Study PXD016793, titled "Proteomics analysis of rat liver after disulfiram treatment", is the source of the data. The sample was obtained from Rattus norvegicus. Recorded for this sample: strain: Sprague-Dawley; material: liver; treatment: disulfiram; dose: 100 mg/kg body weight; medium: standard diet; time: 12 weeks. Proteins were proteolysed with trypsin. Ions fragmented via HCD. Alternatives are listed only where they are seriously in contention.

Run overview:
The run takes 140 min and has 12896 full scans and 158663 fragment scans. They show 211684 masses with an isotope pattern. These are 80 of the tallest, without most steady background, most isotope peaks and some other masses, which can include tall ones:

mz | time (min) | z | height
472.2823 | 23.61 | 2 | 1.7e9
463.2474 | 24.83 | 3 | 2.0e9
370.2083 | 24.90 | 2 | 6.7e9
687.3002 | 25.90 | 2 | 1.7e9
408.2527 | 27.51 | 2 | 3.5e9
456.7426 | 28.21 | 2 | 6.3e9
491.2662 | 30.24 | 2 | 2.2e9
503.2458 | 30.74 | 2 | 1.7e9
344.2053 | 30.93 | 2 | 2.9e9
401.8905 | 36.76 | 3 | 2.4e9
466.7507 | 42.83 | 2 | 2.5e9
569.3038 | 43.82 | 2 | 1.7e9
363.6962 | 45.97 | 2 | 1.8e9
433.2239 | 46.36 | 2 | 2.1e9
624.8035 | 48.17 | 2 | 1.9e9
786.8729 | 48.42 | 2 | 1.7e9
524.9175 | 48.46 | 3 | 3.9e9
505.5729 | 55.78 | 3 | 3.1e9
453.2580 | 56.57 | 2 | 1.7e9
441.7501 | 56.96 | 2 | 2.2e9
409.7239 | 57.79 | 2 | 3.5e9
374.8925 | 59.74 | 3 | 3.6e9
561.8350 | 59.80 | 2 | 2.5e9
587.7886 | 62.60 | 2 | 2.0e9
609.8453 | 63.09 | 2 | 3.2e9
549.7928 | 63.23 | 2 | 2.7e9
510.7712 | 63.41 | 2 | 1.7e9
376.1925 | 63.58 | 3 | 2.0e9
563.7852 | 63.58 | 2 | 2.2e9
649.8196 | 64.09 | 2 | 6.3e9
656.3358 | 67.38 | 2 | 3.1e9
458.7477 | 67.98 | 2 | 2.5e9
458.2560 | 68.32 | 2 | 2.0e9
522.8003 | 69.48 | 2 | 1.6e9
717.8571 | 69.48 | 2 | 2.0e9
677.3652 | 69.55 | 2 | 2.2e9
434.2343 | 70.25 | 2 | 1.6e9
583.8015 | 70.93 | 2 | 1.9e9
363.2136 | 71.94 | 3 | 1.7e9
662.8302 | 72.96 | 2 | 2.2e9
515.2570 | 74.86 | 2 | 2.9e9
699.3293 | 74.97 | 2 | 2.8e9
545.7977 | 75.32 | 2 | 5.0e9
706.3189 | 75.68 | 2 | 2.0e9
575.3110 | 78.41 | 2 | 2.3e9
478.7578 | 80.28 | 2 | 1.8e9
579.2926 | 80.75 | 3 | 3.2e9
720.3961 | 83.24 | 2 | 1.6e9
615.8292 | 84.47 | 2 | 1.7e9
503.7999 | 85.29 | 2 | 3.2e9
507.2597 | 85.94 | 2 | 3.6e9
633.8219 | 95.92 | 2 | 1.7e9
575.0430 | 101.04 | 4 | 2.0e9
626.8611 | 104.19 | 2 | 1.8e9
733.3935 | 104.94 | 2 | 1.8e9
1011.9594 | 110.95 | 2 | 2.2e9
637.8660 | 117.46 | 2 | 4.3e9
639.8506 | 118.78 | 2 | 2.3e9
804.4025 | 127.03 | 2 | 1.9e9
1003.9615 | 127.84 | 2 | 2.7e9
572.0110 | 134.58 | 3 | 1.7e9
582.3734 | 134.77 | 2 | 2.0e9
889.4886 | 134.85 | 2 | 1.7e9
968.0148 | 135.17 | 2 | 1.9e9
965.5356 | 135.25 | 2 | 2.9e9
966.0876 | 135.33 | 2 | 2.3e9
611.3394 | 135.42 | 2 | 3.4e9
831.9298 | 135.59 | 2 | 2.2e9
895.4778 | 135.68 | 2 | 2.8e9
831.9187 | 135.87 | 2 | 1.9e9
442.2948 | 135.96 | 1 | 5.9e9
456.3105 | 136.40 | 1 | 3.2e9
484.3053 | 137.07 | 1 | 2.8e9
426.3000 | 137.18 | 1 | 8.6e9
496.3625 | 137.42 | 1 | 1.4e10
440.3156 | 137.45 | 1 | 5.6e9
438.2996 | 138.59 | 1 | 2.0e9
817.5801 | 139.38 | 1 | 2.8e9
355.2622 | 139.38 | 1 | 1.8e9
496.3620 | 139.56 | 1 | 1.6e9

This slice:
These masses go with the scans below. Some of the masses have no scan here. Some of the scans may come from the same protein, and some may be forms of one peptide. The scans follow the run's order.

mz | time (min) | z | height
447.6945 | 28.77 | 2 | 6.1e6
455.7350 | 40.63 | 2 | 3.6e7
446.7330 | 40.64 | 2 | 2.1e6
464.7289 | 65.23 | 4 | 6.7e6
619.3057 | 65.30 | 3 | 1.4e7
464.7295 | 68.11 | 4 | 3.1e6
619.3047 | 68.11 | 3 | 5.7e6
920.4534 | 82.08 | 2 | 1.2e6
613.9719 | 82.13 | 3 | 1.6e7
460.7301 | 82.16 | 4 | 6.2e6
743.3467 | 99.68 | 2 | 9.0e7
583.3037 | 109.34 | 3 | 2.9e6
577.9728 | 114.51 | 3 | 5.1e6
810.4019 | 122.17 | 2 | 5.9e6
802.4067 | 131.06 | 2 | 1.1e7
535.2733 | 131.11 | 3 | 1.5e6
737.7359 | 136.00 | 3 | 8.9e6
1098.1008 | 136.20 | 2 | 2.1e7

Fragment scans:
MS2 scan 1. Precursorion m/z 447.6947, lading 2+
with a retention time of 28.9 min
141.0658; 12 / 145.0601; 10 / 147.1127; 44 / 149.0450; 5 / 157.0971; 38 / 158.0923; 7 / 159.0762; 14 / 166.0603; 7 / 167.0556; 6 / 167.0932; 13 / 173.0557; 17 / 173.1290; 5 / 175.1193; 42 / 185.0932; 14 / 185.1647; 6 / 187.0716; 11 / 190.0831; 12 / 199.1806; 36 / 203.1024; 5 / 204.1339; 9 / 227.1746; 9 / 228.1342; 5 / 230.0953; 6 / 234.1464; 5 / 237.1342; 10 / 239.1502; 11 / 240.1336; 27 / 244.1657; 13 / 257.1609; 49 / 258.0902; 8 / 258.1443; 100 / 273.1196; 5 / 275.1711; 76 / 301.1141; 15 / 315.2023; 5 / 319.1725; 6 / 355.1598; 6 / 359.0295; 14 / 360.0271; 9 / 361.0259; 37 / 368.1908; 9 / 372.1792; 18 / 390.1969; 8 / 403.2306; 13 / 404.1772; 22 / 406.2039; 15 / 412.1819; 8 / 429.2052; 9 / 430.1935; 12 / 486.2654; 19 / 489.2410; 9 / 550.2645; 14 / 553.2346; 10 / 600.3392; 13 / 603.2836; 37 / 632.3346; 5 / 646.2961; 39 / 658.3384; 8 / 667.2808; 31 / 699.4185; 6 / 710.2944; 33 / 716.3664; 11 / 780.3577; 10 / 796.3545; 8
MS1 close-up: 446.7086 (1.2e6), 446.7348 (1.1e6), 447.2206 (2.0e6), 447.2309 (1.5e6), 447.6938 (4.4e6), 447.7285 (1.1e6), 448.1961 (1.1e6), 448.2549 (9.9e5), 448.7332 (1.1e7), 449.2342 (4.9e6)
Interpretation: SPC[+57.0215]M[+15.9949]LDR
Match confidence: near certain
Source protein: Cytochrome P450 2C12, female-specific (Cyp2c12, P11510)
Explained peaks: [(157.10, "a2"), (158.09, "y1-NH3"), (175.12, "y1"), (185.09, "b2"), (273.12, "y2-NH3"), (372.18, "y6-CH4SO(2+)"), (403.23, "y3"), (404.18, "y6(2+)"), (486.27, "y4-CH4SO"), (550.26, "y4"), (646.30, "y5-CH4SO"), (710.29, "y5")]

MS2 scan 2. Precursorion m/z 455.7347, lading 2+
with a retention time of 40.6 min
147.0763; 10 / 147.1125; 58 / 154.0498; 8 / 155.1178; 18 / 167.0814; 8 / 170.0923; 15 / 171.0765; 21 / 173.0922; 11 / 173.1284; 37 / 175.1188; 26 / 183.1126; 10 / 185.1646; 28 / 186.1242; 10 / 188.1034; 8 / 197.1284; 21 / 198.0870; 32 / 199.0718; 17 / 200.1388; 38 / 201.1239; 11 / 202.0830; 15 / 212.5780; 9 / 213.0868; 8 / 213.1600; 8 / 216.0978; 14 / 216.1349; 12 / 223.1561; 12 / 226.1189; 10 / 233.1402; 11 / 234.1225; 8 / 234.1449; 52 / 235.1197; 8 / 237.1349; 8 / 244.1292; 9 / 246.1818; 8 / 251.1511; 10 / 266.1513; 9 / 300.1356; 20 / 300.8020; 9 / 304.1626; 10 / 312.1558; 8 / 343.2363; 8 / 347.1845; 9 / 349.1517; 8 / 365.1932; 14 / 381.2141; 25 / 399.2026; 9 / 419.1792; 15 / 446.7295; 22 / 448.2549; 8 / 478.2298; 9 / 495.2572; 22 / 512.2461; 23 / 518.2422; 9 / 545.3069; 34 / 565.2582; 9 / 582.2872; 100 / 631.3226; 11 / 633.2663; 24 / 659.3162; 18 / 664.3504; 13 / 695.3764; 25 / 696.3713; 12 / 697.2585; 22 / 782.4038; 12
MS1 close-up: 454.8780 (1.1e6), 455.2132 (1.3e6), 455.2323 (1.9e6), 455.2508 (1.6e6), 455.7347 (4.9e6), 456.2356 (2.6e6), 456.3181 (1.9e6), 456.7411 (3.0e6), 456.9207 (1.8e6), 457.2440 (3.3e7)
Interpretation: QSISNFSK
Match confidence: near certain
Source protein: Cytochrome P450 2C12, female-specific (Cyp2c12, P11510)
Explained peaks: [(147.11, "y1"), (173.13, "int SI-CO"), (183.11, "int SI-H2O"), (188.10, "a2"), (198.09, "b2-H2O"), (199.07, "b2-NH3"), (201.12, "int SI"), (202.08, "int SN"), (216.10, "b2"), (216.13, "y2-H2O"), (234.14, "y2"), (312.16, "b3-NH3"), (349.15, "int SNF"), (381.21, "y3"), (446.73, "p-H2O(2+)"), (478.23, "y4-NH3"), (495.26, "y4"), (512.25, "b5-H2O"), (565.26, "y5-NH3"), (582.29, "y5"), (659.32, "b6-H2O"), (695.38, "y6"), (782.40, "y7")]

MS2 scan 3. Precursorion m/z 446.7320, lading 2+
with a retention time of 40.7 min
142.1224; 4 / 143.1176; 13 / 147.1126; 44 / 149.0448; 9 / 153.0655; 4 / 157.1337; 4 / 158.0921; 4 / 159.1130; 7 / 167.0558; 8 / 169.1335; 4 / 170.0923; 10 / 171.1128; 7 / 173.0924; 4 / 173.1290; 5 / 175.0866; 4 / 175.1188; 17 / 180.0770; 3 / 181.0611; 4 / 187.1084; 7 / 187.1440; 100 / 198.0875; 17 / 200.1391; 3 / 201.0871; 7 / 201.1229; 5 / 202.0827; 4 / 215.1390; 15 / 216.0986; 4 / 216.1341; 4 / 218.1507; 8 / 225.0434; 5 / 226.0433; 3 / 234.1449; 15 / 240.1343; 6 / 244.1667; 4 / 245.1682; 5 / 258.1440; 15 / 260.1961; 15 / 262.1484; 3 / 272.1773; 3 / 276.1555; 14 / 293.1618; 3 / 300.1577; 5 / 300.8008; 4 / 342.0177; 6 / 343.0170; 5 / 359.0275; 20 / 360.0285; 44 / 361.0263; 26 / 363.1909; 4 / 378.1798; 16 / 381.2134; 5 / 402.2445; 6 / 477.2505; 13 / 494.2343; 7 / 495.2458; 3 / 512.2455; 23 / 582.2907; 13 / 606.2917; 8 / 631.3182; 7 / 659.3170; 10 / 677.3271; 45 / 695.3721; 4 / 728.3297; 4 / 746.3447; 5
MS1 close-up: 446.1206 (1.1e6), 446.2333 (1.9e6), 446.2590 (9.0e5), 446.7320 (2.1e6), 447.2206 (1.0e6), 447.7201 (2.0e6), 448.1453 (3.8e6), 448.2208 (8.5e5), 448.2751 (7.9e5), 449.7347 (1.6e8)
Compared with scan 2, this peptide measures about 18.01 Da lighter. Shared peaks include that scan's y1, y2, y3, y5 and y6. Moved by the same mass: that scan's b2 to 198.09.
Interpretation: QS[-18.0106]ISNFSK
Match confidence: very likely
Source protein: Cytochrome P450 2C12, female-specific (Cyp2c12, P11510)
Explained peaks: [(147.11, "y1"), (170.09, "a2"), (180.08, "b2-H2O"), (181.06, "b2-NH3"), (198.09, "b2"), (216.13, "y2-H2O"), (234.14, "y2"), (293.16, "b3-H2O"), (381.21, "y3"), (477.25, "y4-H2O"), (494.23, "b5-H2O"), (512.25, "b5"), (582.29, "y5"), (631.32, "a6"), (659.32, "b6"), (695.37, "y6"), (728.33, "b7-H2O"), (746.34, "b7")]

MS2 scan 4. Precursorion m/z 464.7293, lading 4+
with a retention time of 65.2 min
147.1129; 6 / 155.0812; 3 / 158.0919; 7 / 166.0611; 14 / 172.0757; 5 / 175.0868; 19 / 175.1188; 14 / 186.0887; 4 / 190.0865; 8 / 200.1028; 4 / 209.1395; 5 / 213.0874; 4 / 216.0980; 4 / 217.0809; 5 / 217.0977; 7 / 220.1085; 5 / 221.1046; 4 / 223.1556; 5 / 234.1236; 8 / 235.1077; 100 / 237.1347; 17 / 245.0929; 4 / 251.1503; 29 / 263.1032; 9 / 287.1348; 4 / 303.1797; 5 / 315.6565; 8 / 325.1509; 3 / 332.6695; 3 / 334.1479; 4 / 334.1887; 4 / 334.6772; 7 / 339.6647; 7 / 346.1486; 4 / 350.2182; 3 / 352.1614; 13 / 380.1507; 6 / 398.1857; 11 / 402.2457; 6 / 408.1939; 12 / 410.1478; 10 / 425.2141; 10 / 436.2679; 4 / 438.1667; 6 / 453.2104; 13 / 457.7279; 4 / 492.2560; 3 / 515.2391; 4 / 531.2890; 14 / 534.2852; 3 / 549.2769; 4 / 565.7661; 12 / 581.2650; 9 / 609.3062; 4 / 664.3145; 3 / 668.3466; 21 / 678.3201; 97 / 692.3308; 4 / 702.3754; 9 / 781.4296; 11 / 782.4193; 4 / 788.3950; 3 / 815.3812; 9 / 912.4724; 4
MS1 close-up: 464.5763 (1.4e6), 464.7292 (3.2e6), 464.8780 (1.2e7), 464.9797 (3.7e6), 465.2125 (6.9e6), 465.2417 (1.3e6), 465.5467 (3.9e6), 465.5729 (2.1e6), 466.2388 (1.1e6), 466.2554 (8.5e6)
Interpretation: IHM[+15.9949]PYTNAMIHEVQR
Match confidence: near certain
Source protein: Cytochrome P450 2C12, female-specific (Cyp2c12, P11510)
Explained peaks: [(158.09, "y1-NH3"), (175.12, "y1"), (223.16, "a2"), (251.15, "b2"), (287.13, "int TNA"), (303.18, "y2"), (334.19, "b3-CH4SO"), (334.68, "y5(2+)"), (398.19, "b3"), (402.25, "y3"), (492.26, "y8(2+)"), (531.29, "y4"), (549.28, "y9(2+)"), (668.35, "y5"), (781.43, "y6"), (912.47, "y7")]

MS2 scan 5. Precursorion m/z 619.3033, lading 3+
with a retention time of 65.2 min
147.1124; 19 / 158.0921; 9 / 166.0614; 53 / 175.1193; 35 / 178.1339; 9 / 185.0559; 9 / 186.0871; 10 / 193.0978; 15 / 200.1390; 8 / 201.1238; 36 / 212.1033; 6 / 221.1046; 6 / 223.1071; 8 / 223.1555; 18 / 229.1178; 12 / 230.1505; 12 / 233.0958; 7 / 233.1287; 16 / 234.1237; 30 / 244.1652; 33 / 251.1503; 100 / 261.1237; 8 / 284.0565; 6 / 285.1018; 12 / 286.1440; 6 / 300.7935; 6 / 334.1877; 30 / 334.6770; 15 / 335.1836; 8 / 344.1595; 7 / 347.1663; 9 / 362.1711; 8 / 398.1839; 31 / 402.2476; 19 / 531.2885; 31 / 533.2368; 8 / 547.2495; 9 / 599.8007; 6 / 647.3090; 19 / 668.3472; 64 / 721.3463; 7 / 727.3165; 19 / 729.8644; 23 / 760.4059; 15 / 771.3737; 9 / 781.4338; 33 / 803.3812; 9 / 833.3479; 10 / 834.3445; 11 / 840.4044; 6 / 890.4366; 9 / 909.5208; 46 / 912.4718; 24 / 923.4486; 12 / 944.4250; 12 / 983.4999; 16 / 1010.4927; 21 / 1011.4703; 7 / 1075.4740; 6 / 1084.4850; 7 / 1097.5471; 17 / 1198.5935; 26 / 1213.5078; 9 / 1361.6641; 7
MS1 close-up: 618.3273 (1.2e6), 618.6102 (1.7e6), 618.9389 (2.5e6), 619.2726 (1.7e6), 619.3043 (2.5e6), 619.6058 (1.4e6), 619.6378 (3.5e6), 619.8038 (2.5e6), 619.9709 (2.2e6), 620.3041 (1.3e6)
The same neutral mass as scan 4, in a different charge state and at about the same time. Shared peaks include scan 4's b3, y1, y3, y4, y5, y5(2+), y6 and y7.
Interpretation: IHM[+15.9949]PYTNAMIHEVQR
Match confidence: near certain
Source protein: Cytochrome P450 2C12, female-specific (Cyp2c12, P11510)
Explained peaks: [(158.09, "y1-NH3"), (175.12, "y1"), (186.09, "int NA"), (201.12, "int EV-CO"), (223.16, "a2"), (229.12, "int EV"), (233.13, "int PY-CO"), (251.15, "b2"), (261.12, "int PY"), (285.10, "int HM[+15.9949]"), (334.19, "b3-CH4SO"), (334.68, "y5(2+)"), (344.16, "int PYT-H2O"), (362.17, "int PYT"), (398.18, "b3"), (402.25, "y3"), (531.29, "y4"), (547.25, "int PYTNA"), (599.80, "y10(2+)"), (668.35, "y5"), (721.35, "y12-NH3(2+)"), (729.86, "y12(2+)"), (781.43, "y6"), (803.38, "y13(2+)"), (912.47, "y7"), (944.43, "b8"), (983.50, "y8"), (1011.47, "b9-CH4SO"), (1075.47, "b9"), (1097.55, "y9"), (1198.59, "y10"), (1361.66, "y11")]

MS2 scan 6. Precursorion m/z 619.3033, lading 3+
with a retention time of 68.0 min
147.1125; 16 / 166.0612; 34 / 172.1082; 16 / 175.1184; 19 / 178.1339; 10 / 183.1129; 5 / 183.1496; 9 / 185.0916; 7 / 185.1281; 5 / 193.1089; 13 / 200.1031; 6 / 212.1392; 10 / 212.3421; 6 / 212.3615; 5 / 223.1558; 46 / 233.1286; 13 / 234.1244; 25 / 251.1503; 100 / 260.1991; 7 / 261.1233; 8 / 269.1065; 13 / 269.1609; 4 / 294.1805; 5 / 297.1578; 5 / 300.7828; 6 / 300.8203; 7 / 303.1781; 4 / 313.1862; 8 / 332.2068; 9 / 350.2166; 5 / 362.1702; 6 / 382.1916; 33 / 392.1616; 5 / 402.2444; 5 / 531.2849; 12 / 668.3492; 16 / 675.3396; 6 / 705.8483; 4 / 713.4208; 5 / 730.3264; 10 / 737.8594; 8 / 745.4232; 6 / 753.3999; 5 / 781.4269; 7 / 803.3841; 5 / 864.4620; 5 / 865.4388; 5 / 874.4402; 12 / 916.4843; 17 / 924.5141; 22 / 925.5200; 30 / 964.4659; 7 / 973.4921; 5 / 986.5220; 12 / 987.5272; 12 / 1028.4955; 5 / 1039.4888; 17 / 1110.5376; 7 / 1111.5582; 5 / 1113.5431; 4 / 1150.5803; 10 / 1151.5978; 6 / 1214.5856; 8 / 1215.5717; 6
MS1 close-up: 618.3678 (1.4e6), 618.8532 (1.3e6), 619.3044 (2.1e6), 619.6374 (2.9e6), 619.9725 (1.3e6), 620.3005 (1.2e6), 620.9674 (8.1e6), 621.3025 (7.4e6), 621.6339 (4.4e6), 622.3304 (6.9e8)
Same precursor as scan 5, but 3 min later. A modification may sit on another residue here, which would move the fragments between the two sites. Recurring here: that scan's b2, y1, y3, y4, y5, y6 and y13(2+).
Interpretation: IHMPYTNAM[+15.9949]IHEVQR
Match confidence: near certain
Source protein: Cytochrome P450 2C12, female-specific (Cyp2c12, P11510)
Explained peaks: [(175.12, "y1"), (223.16, "a2"), (251.15, "b2"), (303.18, "y2"), (362.17, "int PYT"), (382.19, "b3"), (392.16, "int MPY"), (402.24, "y3"), (531.28, "y4"), (668.35, "y5"), (737.86, "y12(2+)"), (781.43, "y6"), (803.38, "y13(2+)"), (864.46, "y7-CH4SO"), (1113.54, "y9"), (1214.59, "y10")]

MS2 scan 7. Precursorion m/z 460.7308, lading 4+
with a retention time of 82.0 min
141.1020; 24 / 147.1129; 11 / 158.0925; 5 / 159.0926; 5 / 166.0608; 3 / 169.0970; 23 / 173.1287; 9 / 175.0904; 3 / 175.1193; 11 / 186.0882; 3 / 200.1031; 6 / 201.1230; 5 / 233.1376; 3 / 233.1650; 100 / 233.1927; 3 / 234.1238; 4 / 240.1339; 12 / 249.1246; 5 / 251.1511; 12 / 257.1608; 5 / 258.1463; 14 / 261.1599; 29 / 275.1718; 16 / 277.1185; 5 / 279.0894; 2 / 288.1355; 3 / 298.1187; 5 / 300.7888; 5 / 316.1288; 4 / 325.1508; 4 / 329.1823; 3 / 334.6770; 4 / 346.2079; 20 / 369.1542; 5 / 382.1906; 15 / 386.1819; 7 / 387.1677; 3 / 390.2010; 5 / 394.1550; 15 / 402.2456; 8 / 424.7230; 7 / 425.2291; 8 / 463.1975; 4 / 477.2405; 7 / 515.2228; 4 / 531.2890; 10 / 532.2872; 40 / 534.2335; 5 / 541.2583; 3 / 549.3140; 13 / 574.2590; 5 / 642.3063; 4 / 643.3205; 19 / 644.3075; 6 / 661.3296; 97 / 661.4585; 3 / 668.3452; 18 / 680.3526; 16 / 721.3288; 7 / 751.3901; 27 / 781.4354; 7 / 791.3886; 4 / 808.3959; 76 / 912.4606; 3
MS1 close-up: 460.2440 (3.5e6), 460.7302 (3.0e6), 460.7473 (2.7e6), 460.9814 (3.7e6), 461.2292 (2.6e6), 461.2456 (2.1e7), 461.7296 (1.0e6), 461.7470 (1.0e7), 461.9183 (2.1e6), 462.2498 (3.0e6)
Against scan 5, the neutral mass is about 15.99 Da lighter. Recurring here: that scan's b2, y1, y3, y4, y5, y5(2+), y6 and y7. Shifted by that mass: scan 5's b3 to 382.19.
Interpretation: IHMPYTNAMIHEVQR
Match confidence: very likely
Source protein: Cytochrome P450 2C12, female-specific (Cyp2c12, P11510)
Explained peaks: [(158.09, "y1-NH3"), (175.12, "y1"), (233.14, "b2-H2O"), (251.15, "b2"), (334.68, "y5(2+)"), (382.19, "b3"), (402.25, "y3"), (531.29, "y4"), (642.31, "b5"), (668.35, "y5"), (781.44, "y6"), (912.46, "y7")]
Probably co-isolated: LFEWAQK [z=2] - y1 147.11, b2 261.16, y2 275.17, y3 346.21, b3 390.20, y4 532.29, y5 661.33, y6 808.40

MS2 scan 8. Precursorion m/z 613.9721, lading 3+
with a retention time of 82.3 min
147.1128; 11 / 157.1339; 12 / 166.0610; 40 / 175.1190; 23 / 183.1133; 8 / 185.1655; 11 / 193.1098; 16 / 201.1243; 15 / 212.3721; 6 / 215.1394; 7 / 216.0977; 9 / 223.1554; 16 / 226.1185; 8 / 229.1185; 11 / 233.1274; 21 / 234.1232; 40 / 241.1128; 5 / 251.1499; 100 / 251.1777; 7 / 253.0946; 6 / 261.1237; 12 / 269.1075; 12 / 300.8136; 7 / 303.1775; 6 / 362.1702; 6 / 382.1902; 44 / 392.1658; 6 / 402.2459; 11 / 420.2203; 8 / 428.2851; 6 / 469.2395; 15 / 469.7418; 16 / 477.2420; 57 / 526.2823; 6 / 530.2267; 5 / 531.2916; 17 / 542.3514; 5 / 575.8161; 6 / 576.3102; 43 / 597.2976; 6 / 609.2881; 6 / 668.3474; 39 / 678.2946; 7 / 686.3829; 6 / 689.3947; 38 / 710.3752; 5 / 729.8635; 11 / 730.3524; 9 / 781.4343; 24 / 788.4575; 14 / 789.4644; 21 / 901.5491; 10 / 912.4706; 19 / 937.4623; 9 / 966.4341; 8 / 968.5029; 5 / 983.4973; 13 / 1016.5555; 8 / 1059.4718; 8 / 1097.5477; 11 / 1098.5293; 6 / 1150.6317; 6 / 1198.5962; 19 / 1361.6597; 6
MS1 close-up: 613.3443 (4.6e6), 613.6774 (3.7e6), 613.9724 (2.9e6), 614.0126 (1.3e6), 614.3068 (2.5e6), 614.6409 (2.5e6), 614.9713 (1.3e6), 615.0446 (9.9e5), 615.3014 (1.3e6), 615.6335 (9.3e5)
The same neutral mass as scan 7, at another charge and at about the same time. Shared peaks include scan 7's b2, b3, y1, y3, y4, y5, y6 and y7.
Interpretation: IHMPYTNAMIHEVQR
Match confidence: near certain
Source protein: Cytochrome P450 2C12, female-specific (Cyp2c12, P11510)
Explained peaks: [(175.12, "y1"), (223.16, "a2"), (251.15, "b2"), (303.18, "y2"), (362.17, "int PYT"), (382.19, "b3"), (392.17, "int MPY"), (402.25, "y3"), (531.29, "y4"), (668.35, "y5"), (678.29, "int PYTNAM"), (729.86, "y12(2+)"), (781.43, "y6"), (912.47, "y7"), (1059.47, "b9"), (1097.55, "y9"), (1198.60, "y10"), (1361.66, "y11")]
Probably co-isolated: LDKSQIHDIVLVGGSTR [z=3] - b2 229.12, y4 420.22, y5 477.24, y6 576.31, y7 689.39, y8 788.46, y9 901.55

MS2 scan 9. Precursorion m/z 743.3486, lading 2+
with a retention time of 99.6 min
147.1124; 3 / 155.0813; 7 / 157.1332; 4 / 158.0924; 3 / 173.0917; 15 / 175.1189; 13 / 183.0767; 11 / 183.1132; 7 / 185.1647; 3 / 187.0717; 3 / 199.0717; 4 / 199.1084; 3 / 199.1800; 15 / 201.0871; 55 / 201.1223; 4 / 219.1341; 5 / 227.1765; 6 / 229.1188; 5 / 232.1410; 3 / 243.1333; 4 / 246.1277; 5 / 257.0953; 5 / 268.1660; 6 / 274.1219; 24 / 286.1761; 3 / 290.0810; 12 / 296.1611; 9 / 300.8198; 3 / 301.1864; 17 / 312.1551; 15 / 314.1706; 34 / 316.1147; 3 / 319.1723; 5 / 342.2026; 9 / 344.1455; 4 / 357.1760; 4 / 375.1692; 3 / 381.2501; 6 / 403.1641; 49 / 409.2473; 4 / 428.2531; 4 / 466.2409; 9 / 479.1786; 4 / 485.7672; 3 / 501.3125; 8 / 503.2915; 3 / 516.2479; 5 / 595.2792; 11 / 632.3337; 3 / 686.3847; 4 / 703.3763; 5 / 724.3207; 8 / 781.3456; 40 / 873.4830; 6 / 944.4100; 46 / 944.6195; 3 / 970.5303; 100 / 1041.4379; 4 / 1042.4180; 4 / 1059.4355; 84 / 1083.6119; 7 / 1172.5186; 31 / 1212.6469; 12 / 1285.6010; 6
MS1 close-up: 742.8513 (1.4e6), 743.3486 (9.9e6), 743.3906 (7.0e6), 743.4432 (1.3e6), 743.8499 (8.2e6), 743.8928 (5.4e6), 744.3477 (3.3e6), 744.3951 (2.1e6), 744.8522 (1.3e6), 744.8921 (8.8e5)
Interpretation: EALIDYGEEFSGR
Match confidence: near certain
Source protein: Cytochrome P450 2C12, female-specific (Cyp2c12, P11510)
Explained peaks: [(158.09, "y1-NH3"), (173.09, "a2"), (175.12, "y1"), (183.08, "b2-H2O"), (187.07, "int GE"), (199.18, "int LI-CO"), (201.09, "b2"), (201.12, "int ID-CO"), (227.18, "int LI"), (229.12, "int ID"), (232.14, "y2"), (286.18, "a3"), (296.16, "b3-H2O"), (314.17, "b3"), (316.11, "int GEE"), (319.17, "y3"), (342.20, "int LID"), (409.25, "b4-H2O"), (466.24, "y4"), (479.18, "int YGEE"), (595.28, "y5"), (724.32, "y6"), (781.35, "y7"), (944.41, "y8"), (1042.42, "y9-NH3"), (1059.44, "y9"), (1172.52, "y10"), (1285.60, "y11")]

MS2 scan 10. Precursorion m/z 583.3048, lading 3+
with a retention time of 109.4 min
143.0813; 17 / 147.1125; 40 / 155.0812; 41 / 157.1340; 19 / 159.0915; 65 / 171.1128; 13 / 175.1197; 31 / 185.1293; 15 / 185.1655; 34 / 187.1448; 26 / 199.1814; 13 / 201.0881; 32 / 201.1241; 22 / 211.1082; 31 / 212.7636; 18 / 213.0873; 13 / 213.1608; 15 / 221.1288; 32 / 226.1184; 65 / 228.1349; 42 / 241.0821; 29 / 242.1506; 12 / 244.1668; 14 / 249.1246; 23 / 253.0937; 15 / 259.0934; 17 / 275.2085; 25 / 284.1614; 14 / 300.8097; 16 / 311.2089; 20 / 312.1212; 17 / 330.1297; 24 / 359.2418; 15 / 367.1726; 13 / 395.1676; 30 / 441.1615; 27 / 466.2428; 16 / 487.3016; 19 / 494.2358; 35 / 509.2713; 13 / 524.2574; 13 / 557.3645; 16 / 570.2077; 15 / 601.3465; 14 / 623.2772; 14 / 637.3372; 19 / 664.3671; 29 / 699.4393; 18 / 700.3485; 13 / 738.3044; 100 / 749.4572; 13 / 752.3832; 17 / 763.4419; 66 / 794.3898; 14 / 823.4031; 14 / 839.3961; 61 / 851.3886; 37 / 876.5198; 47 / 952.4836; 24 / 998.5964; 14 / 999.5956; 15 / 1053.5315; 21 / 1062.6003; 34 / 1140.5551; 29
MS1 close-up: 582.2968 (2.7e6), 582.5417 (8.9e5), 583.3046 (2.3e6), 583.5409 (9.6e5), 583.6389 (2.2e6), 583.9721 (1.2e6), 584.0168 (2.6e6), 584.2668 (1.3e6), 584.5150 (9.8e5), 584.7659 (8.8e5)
Interpretation: VQEEAEWLVM[+15.9949]ELKK
Match confidence: near certain
Source protein: Cytochrome P450 2C12, female-specific (Cyp2c12, P11510)
Explained peaks: [(147.11, "y1"), (159.09, "immonium W"), (211.11, "b2-NH3"), (228.13, "b2"), (275.21, "y2"), (312.12, "int EEA-H2O"), (330.13, "int EEA"), (664.37, "y5"), (699.44, "y6-CH4SO"), (752.38, "y12-NH3(2+)"), (763.44, "y6"), (876.52, "y7"), (998.60, "y8-CH4SO"), (999.60, "y8-CH4SO isotope"), (1062.60, "y8")]

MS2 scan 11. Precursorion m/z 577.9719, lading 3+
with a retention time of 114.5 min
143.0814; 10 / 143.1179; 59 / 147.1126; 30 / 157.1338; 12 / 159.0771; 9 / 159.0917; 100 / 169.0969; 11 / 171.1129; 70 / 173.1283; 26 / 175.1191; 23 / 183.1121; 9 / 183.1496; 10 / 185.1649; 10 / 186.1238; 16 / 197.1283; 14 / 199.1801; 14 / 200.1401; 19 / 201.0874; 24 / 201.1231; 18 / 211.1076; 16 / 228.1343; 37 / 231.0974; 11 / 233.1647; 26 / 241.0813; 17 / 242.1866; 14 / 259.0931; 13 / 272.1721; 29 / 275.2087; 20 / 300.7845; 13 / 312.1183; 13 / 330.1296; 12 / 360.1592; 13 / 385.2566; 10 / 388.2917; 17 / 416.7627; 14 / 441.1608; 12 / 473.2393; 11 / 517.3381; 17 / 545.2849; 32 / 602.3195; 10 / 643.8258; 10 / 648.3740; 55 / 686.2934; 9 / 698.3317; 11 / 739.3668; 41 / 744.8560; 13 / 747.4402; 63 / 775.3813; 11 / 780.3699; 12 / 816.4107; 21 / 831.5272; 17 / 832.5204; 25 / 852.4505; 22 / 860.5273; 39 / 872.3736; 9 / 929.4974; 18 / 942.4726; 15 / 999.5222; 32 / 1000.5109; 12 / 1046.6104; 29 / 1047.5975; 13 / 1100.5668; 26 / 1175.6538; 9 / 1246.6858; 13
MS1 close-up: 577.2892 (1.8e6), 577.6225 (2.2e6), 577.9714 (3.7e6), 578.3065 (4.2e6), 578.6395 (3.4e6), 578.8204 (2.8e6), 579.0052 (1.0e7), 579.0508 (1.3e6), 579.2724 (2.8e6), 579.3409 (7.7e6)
Relative to scan 10, the neutral mass is about 16.00 Da lighter. The peaks in common include scan 10's b2, y1 and y2. Moved by the same mass: that scan's y5 to 648.37, y6 to 747.44, y7 to 860.53, y8 to 1046.61.
Interpretation: VQEEAEWLVMELKK
Match confidence: near certain
Source protein: Cytochrome P450 2C12, female-specific (Cyp2c12, P11510)
Explained peaks: [(147.11, "y1"), (159.09, "immonium W"), (200.14, "a2"), (211.11, "b2-NH3"), (228.13, "b2"), (275.21, "y2"), (312.12, "int EEA-H2O"), (330.13, "int EEA"), (360.16, "int VME"), (388.29, "y3"), (473.24, "int LVME"), (517.34, "y4"), (648.37, "y5"), (686.29, "b6"), (747.44, "y6"), (860.53, "y7"), (872.37, "b7"), (1046.61, "y8"), (1175.65, "y9"), (1246.69, "y10")]

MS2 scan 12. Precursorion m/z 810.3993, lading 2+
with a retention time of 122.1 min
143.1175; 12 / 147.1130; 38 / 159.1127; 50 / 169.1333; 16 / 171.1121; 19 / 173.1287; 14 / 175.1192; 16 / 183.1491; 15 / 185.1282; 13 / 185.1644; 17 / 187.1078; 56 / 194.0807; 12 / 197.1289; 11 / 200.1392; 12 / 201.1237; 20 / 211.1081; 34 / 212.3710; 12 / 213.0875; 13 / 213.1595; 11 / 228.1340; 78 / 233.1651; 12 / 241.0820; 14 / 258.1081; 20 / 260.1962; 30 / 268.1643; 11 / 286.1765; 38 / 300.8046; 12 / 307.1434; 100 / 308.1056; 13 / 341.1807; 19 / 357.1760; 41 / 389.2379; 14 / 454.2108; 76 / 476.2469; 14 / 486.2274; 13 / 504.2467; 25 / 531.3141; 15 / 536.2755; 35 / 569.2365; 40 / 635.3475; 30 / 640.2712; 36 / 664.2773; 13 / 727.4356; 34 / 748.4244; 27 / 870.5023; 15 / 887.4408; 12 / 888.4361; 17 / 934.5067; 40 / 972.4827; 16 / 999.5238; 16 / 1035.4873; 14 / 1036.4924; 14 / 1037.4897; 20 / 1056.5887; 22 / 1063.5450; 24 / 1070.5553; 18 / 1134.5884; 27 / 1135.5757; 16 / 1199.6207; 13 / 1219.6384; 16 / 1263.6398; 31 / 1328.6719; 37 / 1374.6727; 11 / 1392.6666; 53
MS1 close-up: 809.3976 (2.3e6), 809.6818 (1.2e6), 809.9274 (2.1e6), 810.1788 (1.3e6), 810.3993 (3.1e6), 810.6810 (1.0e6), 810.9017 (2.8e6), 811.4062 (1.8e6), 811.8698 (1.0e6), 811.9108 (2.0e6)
Against scan 10, the neutral mass is about 128.11 Da lighter. The peaks in common include scan 10's b2 and y1. Shifted by that mass: that scan's y6 to 635.35 (y5 here), y7 to 748.42 (y6 here), y8 to 934.51 (y7 here).
Interpretation: VQEEAEWLVM[+15.9949]ELK
Match confidence: very likely
Source protein: Cytochrome P450 2C12, female-specific (Cyp2c12, P11510)
Explained peaks: [(147.11, "y1"), (200.14, "a2"), (211.11, "b2-NH3"), (228.13, "b2"), (260.20, "y2"), (357.18, "b3"), (389.24, "y3"), (486.23, "b4"), (536.28, "y4"), (635.35, "y5"), (748.42, "y6"), (870.50, "y7-CH4SO"), (934.51, "y7"), (1063.55, "y8"), (1134.59, "y9"), (1263.64, "y10"), (1328.67, "y11-CH4SO"), (1374.67, "y11-H2O"), (1392.67, "y11")]
Probably co-isolated: SVVLMSHLGRPDGVPMPDKYSLEPVAAELK [z=4] - b2 187.11, b3 286.18, y5 531.31, y7 727.44, y10 1056.59

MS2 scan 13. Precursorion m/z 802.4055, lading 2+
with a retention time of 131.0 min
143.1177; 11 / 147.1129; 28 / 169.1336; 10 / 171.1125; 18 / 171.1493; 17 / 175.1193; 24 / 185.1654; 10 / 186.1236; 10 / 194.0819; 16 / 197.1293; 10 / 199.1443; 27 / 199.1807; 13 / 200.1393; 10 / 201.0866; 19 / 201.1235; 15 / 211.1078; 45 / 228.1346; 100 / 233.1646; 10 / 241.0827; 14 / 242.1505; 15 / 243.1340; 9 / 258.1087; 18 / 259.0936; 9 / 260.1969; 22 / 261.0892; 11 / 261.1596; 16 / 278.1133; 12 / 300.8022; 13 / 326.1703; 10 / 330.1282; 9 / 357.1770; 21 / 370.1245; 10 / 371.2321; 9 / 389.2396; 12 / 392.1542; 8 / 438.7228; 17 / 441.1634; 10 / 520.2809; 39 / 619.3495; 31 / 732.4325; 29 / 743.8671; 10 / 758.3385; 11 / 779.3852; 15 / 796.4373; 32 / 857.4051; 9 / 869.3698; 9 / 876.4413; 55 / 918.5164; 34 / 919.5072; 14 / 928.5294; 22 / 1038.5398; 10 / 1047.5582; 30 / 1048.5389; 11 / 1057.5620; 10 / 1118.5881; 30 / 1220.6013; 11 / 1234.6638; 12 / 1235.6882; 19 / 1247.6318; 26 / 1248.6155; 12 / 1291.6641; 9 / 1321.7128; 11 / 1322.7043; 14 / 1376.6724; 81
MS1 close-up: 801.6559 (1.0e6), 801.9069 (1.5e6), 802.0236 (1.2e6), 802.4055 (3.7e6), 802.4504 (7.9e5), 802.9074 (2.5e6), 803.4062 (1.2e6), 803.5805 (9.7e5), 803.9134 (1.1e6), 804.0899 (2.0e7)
Relative to scan 12, this peptide measures about 15.99 Da lighter. The peaks in common include that scan's b2, b3, y1, y2 and y3. Shifted by that mass: that scan's y4 to 520.28, y5 to 619.35, y6 to 732.43, y7 to 918.52, y8 to 1047.56.
Interpretation: VQEEAEWLVMELK
Match confidence: near certain
Source protein: Cytochrome P450 2C12, female-specific (Cyp2c12, P11510)
Explained peaks: [(147.11, "y1"), (200.14, "a2"), (201.09, "int EA"), (211.11, "b2-NH3"), (228.13, "b2"), (241.08, "int EE-H2O"), (243.13, "int EL"), (258.11, "int QE"), (259.09, "int EE"), (260.20, "y2"), (261.09, "int ME"), (330.13, "int EEA"), (357.18, "b3"), (371.23, "y3-H2O"), (389.24, "y3"), (520.28, "y4"), (619.35, "y5"), (732.43, "y6"), (743.87, "y12-H2O(2+)"), (918.52, "y7"), (1047.56, "y8"), (1118.59, "y9"), (1247.63, "y10"), (1376.67, "y11")]

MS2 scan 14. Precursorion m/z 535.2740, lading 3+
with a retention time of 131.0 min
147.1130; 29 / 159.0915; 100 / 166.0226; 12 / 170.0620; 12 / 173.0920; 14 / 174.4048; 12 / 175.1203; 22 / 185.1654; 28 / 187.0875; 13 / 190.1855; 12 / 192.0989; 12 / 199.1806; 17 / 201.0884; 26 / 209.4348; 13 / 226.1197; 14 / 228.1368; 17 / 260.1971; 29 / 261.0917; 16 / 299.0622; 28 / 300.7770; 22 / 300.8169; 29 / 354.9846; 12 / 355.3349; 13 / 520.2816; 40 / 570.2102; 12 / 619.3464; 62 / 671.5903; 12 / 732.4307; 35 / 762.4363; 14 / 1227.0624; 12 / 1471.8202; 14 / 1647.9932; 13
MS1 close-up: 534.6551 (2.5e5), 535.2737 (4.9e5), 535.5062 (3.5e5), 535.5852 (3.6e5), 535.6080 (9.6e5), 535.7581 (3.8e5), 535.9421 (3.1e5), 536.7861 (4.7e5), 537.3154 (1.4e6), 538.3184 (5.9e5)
Same neutral mass as scan 13, in a different charge state and at about the same time. The peaks in common include scan 13's b2, y1, y2, y4, y5 and y6.
Interpretation: VQEEAEWLVMELK
Match confidence: near certain
Source protein: Cytochrome P450 2C12, female-specific (Cyp2c12, P11510)
Explained peaks: [(147.11, "y1"), (159.09, "immonium W"), (173.09, "int EA-CO"), (201.09, "int EA"), (228.14, "b2"), (260.20, "y2"), (261.09, "int ME"), (520.28, "y4"), (619.35, "y5"), (732.43, "y6")]

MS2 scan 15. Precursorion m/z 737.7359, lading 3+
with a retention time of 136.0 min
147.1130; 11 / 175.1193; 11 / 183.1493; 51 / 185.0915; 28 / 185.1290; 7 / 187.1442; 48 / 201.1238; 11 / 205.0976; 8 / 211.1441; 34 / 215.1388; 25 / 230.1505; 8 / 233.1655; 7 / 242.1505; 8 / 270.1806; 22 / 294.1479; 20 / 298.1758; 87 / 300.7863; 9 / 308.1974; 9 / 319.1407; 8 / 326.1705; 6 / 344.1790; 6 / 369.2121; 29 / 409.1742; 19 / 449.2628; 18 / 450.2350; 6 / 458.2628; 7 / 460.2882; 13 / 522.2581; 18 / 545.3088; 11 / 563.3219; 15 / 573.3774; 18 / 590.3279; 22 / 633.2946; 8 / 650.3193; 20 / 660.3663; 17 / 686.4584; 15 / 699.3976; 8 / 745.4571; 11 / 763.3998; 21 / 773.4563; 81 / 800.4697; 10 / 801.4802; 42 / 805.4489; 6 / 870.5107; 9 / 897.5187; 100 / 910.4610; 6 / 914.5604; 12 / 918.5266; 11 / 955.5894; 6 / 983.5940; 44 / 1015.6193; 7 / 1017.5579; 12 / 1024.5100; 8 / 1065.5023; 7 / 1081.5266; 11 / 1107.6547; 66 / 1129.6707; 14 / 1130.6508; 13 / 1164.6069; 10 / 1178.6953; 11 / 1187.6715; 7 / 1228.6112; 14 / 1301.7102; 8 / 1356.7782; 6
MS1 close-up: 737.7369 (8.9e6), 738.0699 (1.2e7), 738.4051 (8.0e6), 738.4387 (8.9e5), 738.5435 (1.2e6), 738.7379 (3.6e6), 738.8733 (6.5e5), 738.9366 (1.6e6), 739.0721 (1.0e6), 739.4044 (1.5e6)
Interpretation: LPPGPTPLPIFGNFLQIDM[+15.9949]K
Match confidence: near certain
Source protein: Cytochrome P450 2C12, female-specific (Cyp2c12, P11510)
Explained peaks: [(147.11, "y1"), (183.15, "a2"), (211.14, "b2"), (230.15, "y2-CH4SO"), (294.15, "y2"), (308.20, "b3"), (319.14, "int FGN"), (409.17, "y3"), (450.24, "int PPGPT"), (458.26, "y4-CH4SO"), (522.26, "y4"), (545.31, "b6-H2O"), (563.32, "b6"), (633.29, "y5-NH3"), (650.32, "y5"), (660.37, "b7"), (699.40, "y6-CH4SO"), (745.46, "a8"), (763.40, "y6"), (773.46, "b8"), (870.51, "b9"), (910.46, "y7"), (955.59, "a10"), (983.59, "b10"), (1024.51, "y8"), (1081.53, "y9"), (1130.65, "b11"), (1164.61, "y10-CH4SO"), (1187.67, "b12"), (1228.61, "y10"), (1301.71, "b13")]

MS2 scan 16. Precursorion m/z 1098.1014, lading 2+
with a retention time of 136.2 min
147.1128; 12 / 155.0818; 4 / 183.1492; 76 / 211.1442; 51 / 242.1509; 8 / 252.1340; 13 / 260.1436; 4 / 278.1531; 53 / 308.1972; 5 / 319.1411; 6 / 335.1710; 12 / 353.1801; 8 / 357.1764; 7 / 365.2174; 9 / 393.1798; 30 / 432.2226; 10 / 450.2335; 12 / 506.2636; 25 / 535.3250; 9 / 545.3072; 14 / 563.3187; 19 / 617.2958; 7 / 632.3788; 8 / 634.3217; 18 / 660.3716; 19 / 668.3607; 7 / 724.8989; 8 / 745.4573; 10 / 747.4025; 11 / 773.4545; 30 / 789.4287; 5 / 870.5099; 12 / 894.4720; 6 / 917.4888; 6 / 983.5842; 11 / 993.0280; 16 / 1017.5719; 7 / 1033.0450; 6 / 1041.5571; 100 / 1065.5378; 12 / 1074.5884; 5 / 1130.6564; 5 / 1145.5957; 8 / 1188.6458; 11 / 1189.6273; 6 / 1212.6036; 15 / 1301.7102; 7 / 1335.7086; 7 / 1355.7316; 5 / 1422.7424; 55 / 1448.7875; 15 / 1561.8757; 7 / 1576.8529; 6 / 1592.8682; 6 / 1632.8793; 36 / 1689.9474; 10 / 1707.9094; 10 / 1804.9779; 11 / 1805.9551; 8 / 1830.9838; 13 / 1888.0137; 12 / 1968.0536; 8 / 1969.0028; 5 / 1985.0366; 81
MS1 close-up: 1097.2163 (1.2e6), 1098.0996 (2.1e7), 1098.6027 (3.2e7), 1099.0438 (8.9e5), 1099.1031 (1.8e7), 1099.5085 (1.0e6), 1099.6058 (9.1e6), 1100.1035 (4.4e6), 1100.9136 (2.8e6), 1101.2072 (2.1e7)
Compared with scan 15, this peptide measures about 16.00 Da lighter. Recurring here: scan 15's b6, b7, b8, b9, b10, b11, b13 and y1. Shifted by that mass: scan 15's y2 to 278.15, y3 to 393.18, y4 to 506.26, y5 to 634.32, y6 to 747.40.
Interpretation: LPPGPTPLPIFGNFLQIDMK
Match confidence: near certain
Source protein: Cytochrome P450 2C12, female-specific (Cyp2c12, P11510)
Explained peaks: [(147.11, "y1"), (155.08, "int PG"), (183.15, "a2"), (211.14, "b2"), (242.15, "int LQ"), (252.13, "int PPG"), (260.14, "y2-H2O"), (278.15, "y2"), (308.20, "b3"), (319.14, "int FGN"), (353.18, "int PGPT"), (357.18, "int QID"), (365.22, "b4"), (393.18, "y3"), (432.22, "int IFGN"), (450.23, "int PPGPT"), (506.26, "y4"), (535.33, "a6"), (545.31, "b6-H2O"), (563.32, "b6"), (617.30, "y5-NH3"), (632.38, "a7"), (634.32, "y5"), (660.37, "b7"), (745.46, "a8"), (747.40, "y6"), (773.45, "b8"), (870.51, "b9"), (894.47, "y7"), (983.58, "b10"), (993.03, "y18(2+)"), (1033.05, "y19-NH3(2+)"), (1041.56, "y19(2+)"), (1065.54, "y9"), (1130.66, "b11"), (1212.60, "y10"), (1301.71, "b13"), (1422.74, "y12"), (1448.79, "b14"), (1561.88, "b15"), (1632.88, "y14"), (1689.95, "b16"), (1830.98, "y16"), (1888.01, "y17"), (1985.04, "y18")]

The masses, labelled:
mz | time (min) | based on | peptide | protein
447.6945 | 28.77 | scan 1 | SPC[+57.0215]M[+15.9949]LDR | Cyp2c12
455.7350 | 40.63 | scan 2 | QSISNFSK | Cyp2c12
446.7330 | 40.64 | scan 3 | QS[-18.0106]ISNFSK | Cyp2c12
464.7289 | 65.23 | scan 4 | IHM[+15.9949]PYTNAMIHEVQR | Cyp2c12
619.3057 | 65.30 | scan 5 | IHM[+15.9949]PYTNAMIHEVQR | Cyp2c12
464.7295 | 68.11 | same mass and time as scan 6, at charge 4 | IHMPYTNAM[+15.9949]IHEVQR | Cyp2c12
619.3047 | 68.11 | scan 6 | IHMPYTNAM[+15.9949]IHEVQR | Cyp2c12
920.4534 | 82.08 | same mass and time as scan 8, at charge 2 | IHMPYTNAMIHEVQR | Cyp2c12
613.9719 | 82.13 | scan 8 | IHMPYTNAMIHEVQR | Cyp2c12
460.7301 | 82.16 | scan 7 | IHMPYTNAMIHEVQR | Cyp2c12
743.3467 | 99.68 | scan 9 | EALIDYGEEFSGR | Cyp2c12
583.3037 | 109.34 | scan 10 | VQEEAEWLVM[+15.9949]ELKK | Cyp2c12
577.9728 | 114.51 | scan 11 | VQEEAEWLVMELKK | Cyp2c12
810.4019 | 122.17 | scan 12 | VQEEAEWLVM[+15.9949]ELK | Cyp2c12
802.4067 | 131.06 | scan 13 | VQEEAEWLVMELK | Cyp2c12
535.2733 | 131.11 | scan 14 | VQEEAEWLVMELK | Cyp2c12
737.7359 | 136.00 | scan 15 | LPPGPTPLPIFGNFLQIDM[+15.9949]K | Cyp2c12
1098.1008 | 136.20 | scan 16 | LPPGPTPLPIFGNFLQIDMK | Cyp2c12

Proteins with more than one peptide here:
- Scans 1, 2, 3, 4, 5, 6, 7, 8, 9, 10, 11, 12, 13, 14, 15 and 16: 7 peptides of Cytochrome P450 2C12, female-specific (Cyp2c12, P11510). These scans cover residues 29-48, 52-59, 85-97, 145-158 and 336-357 of its 490 residues.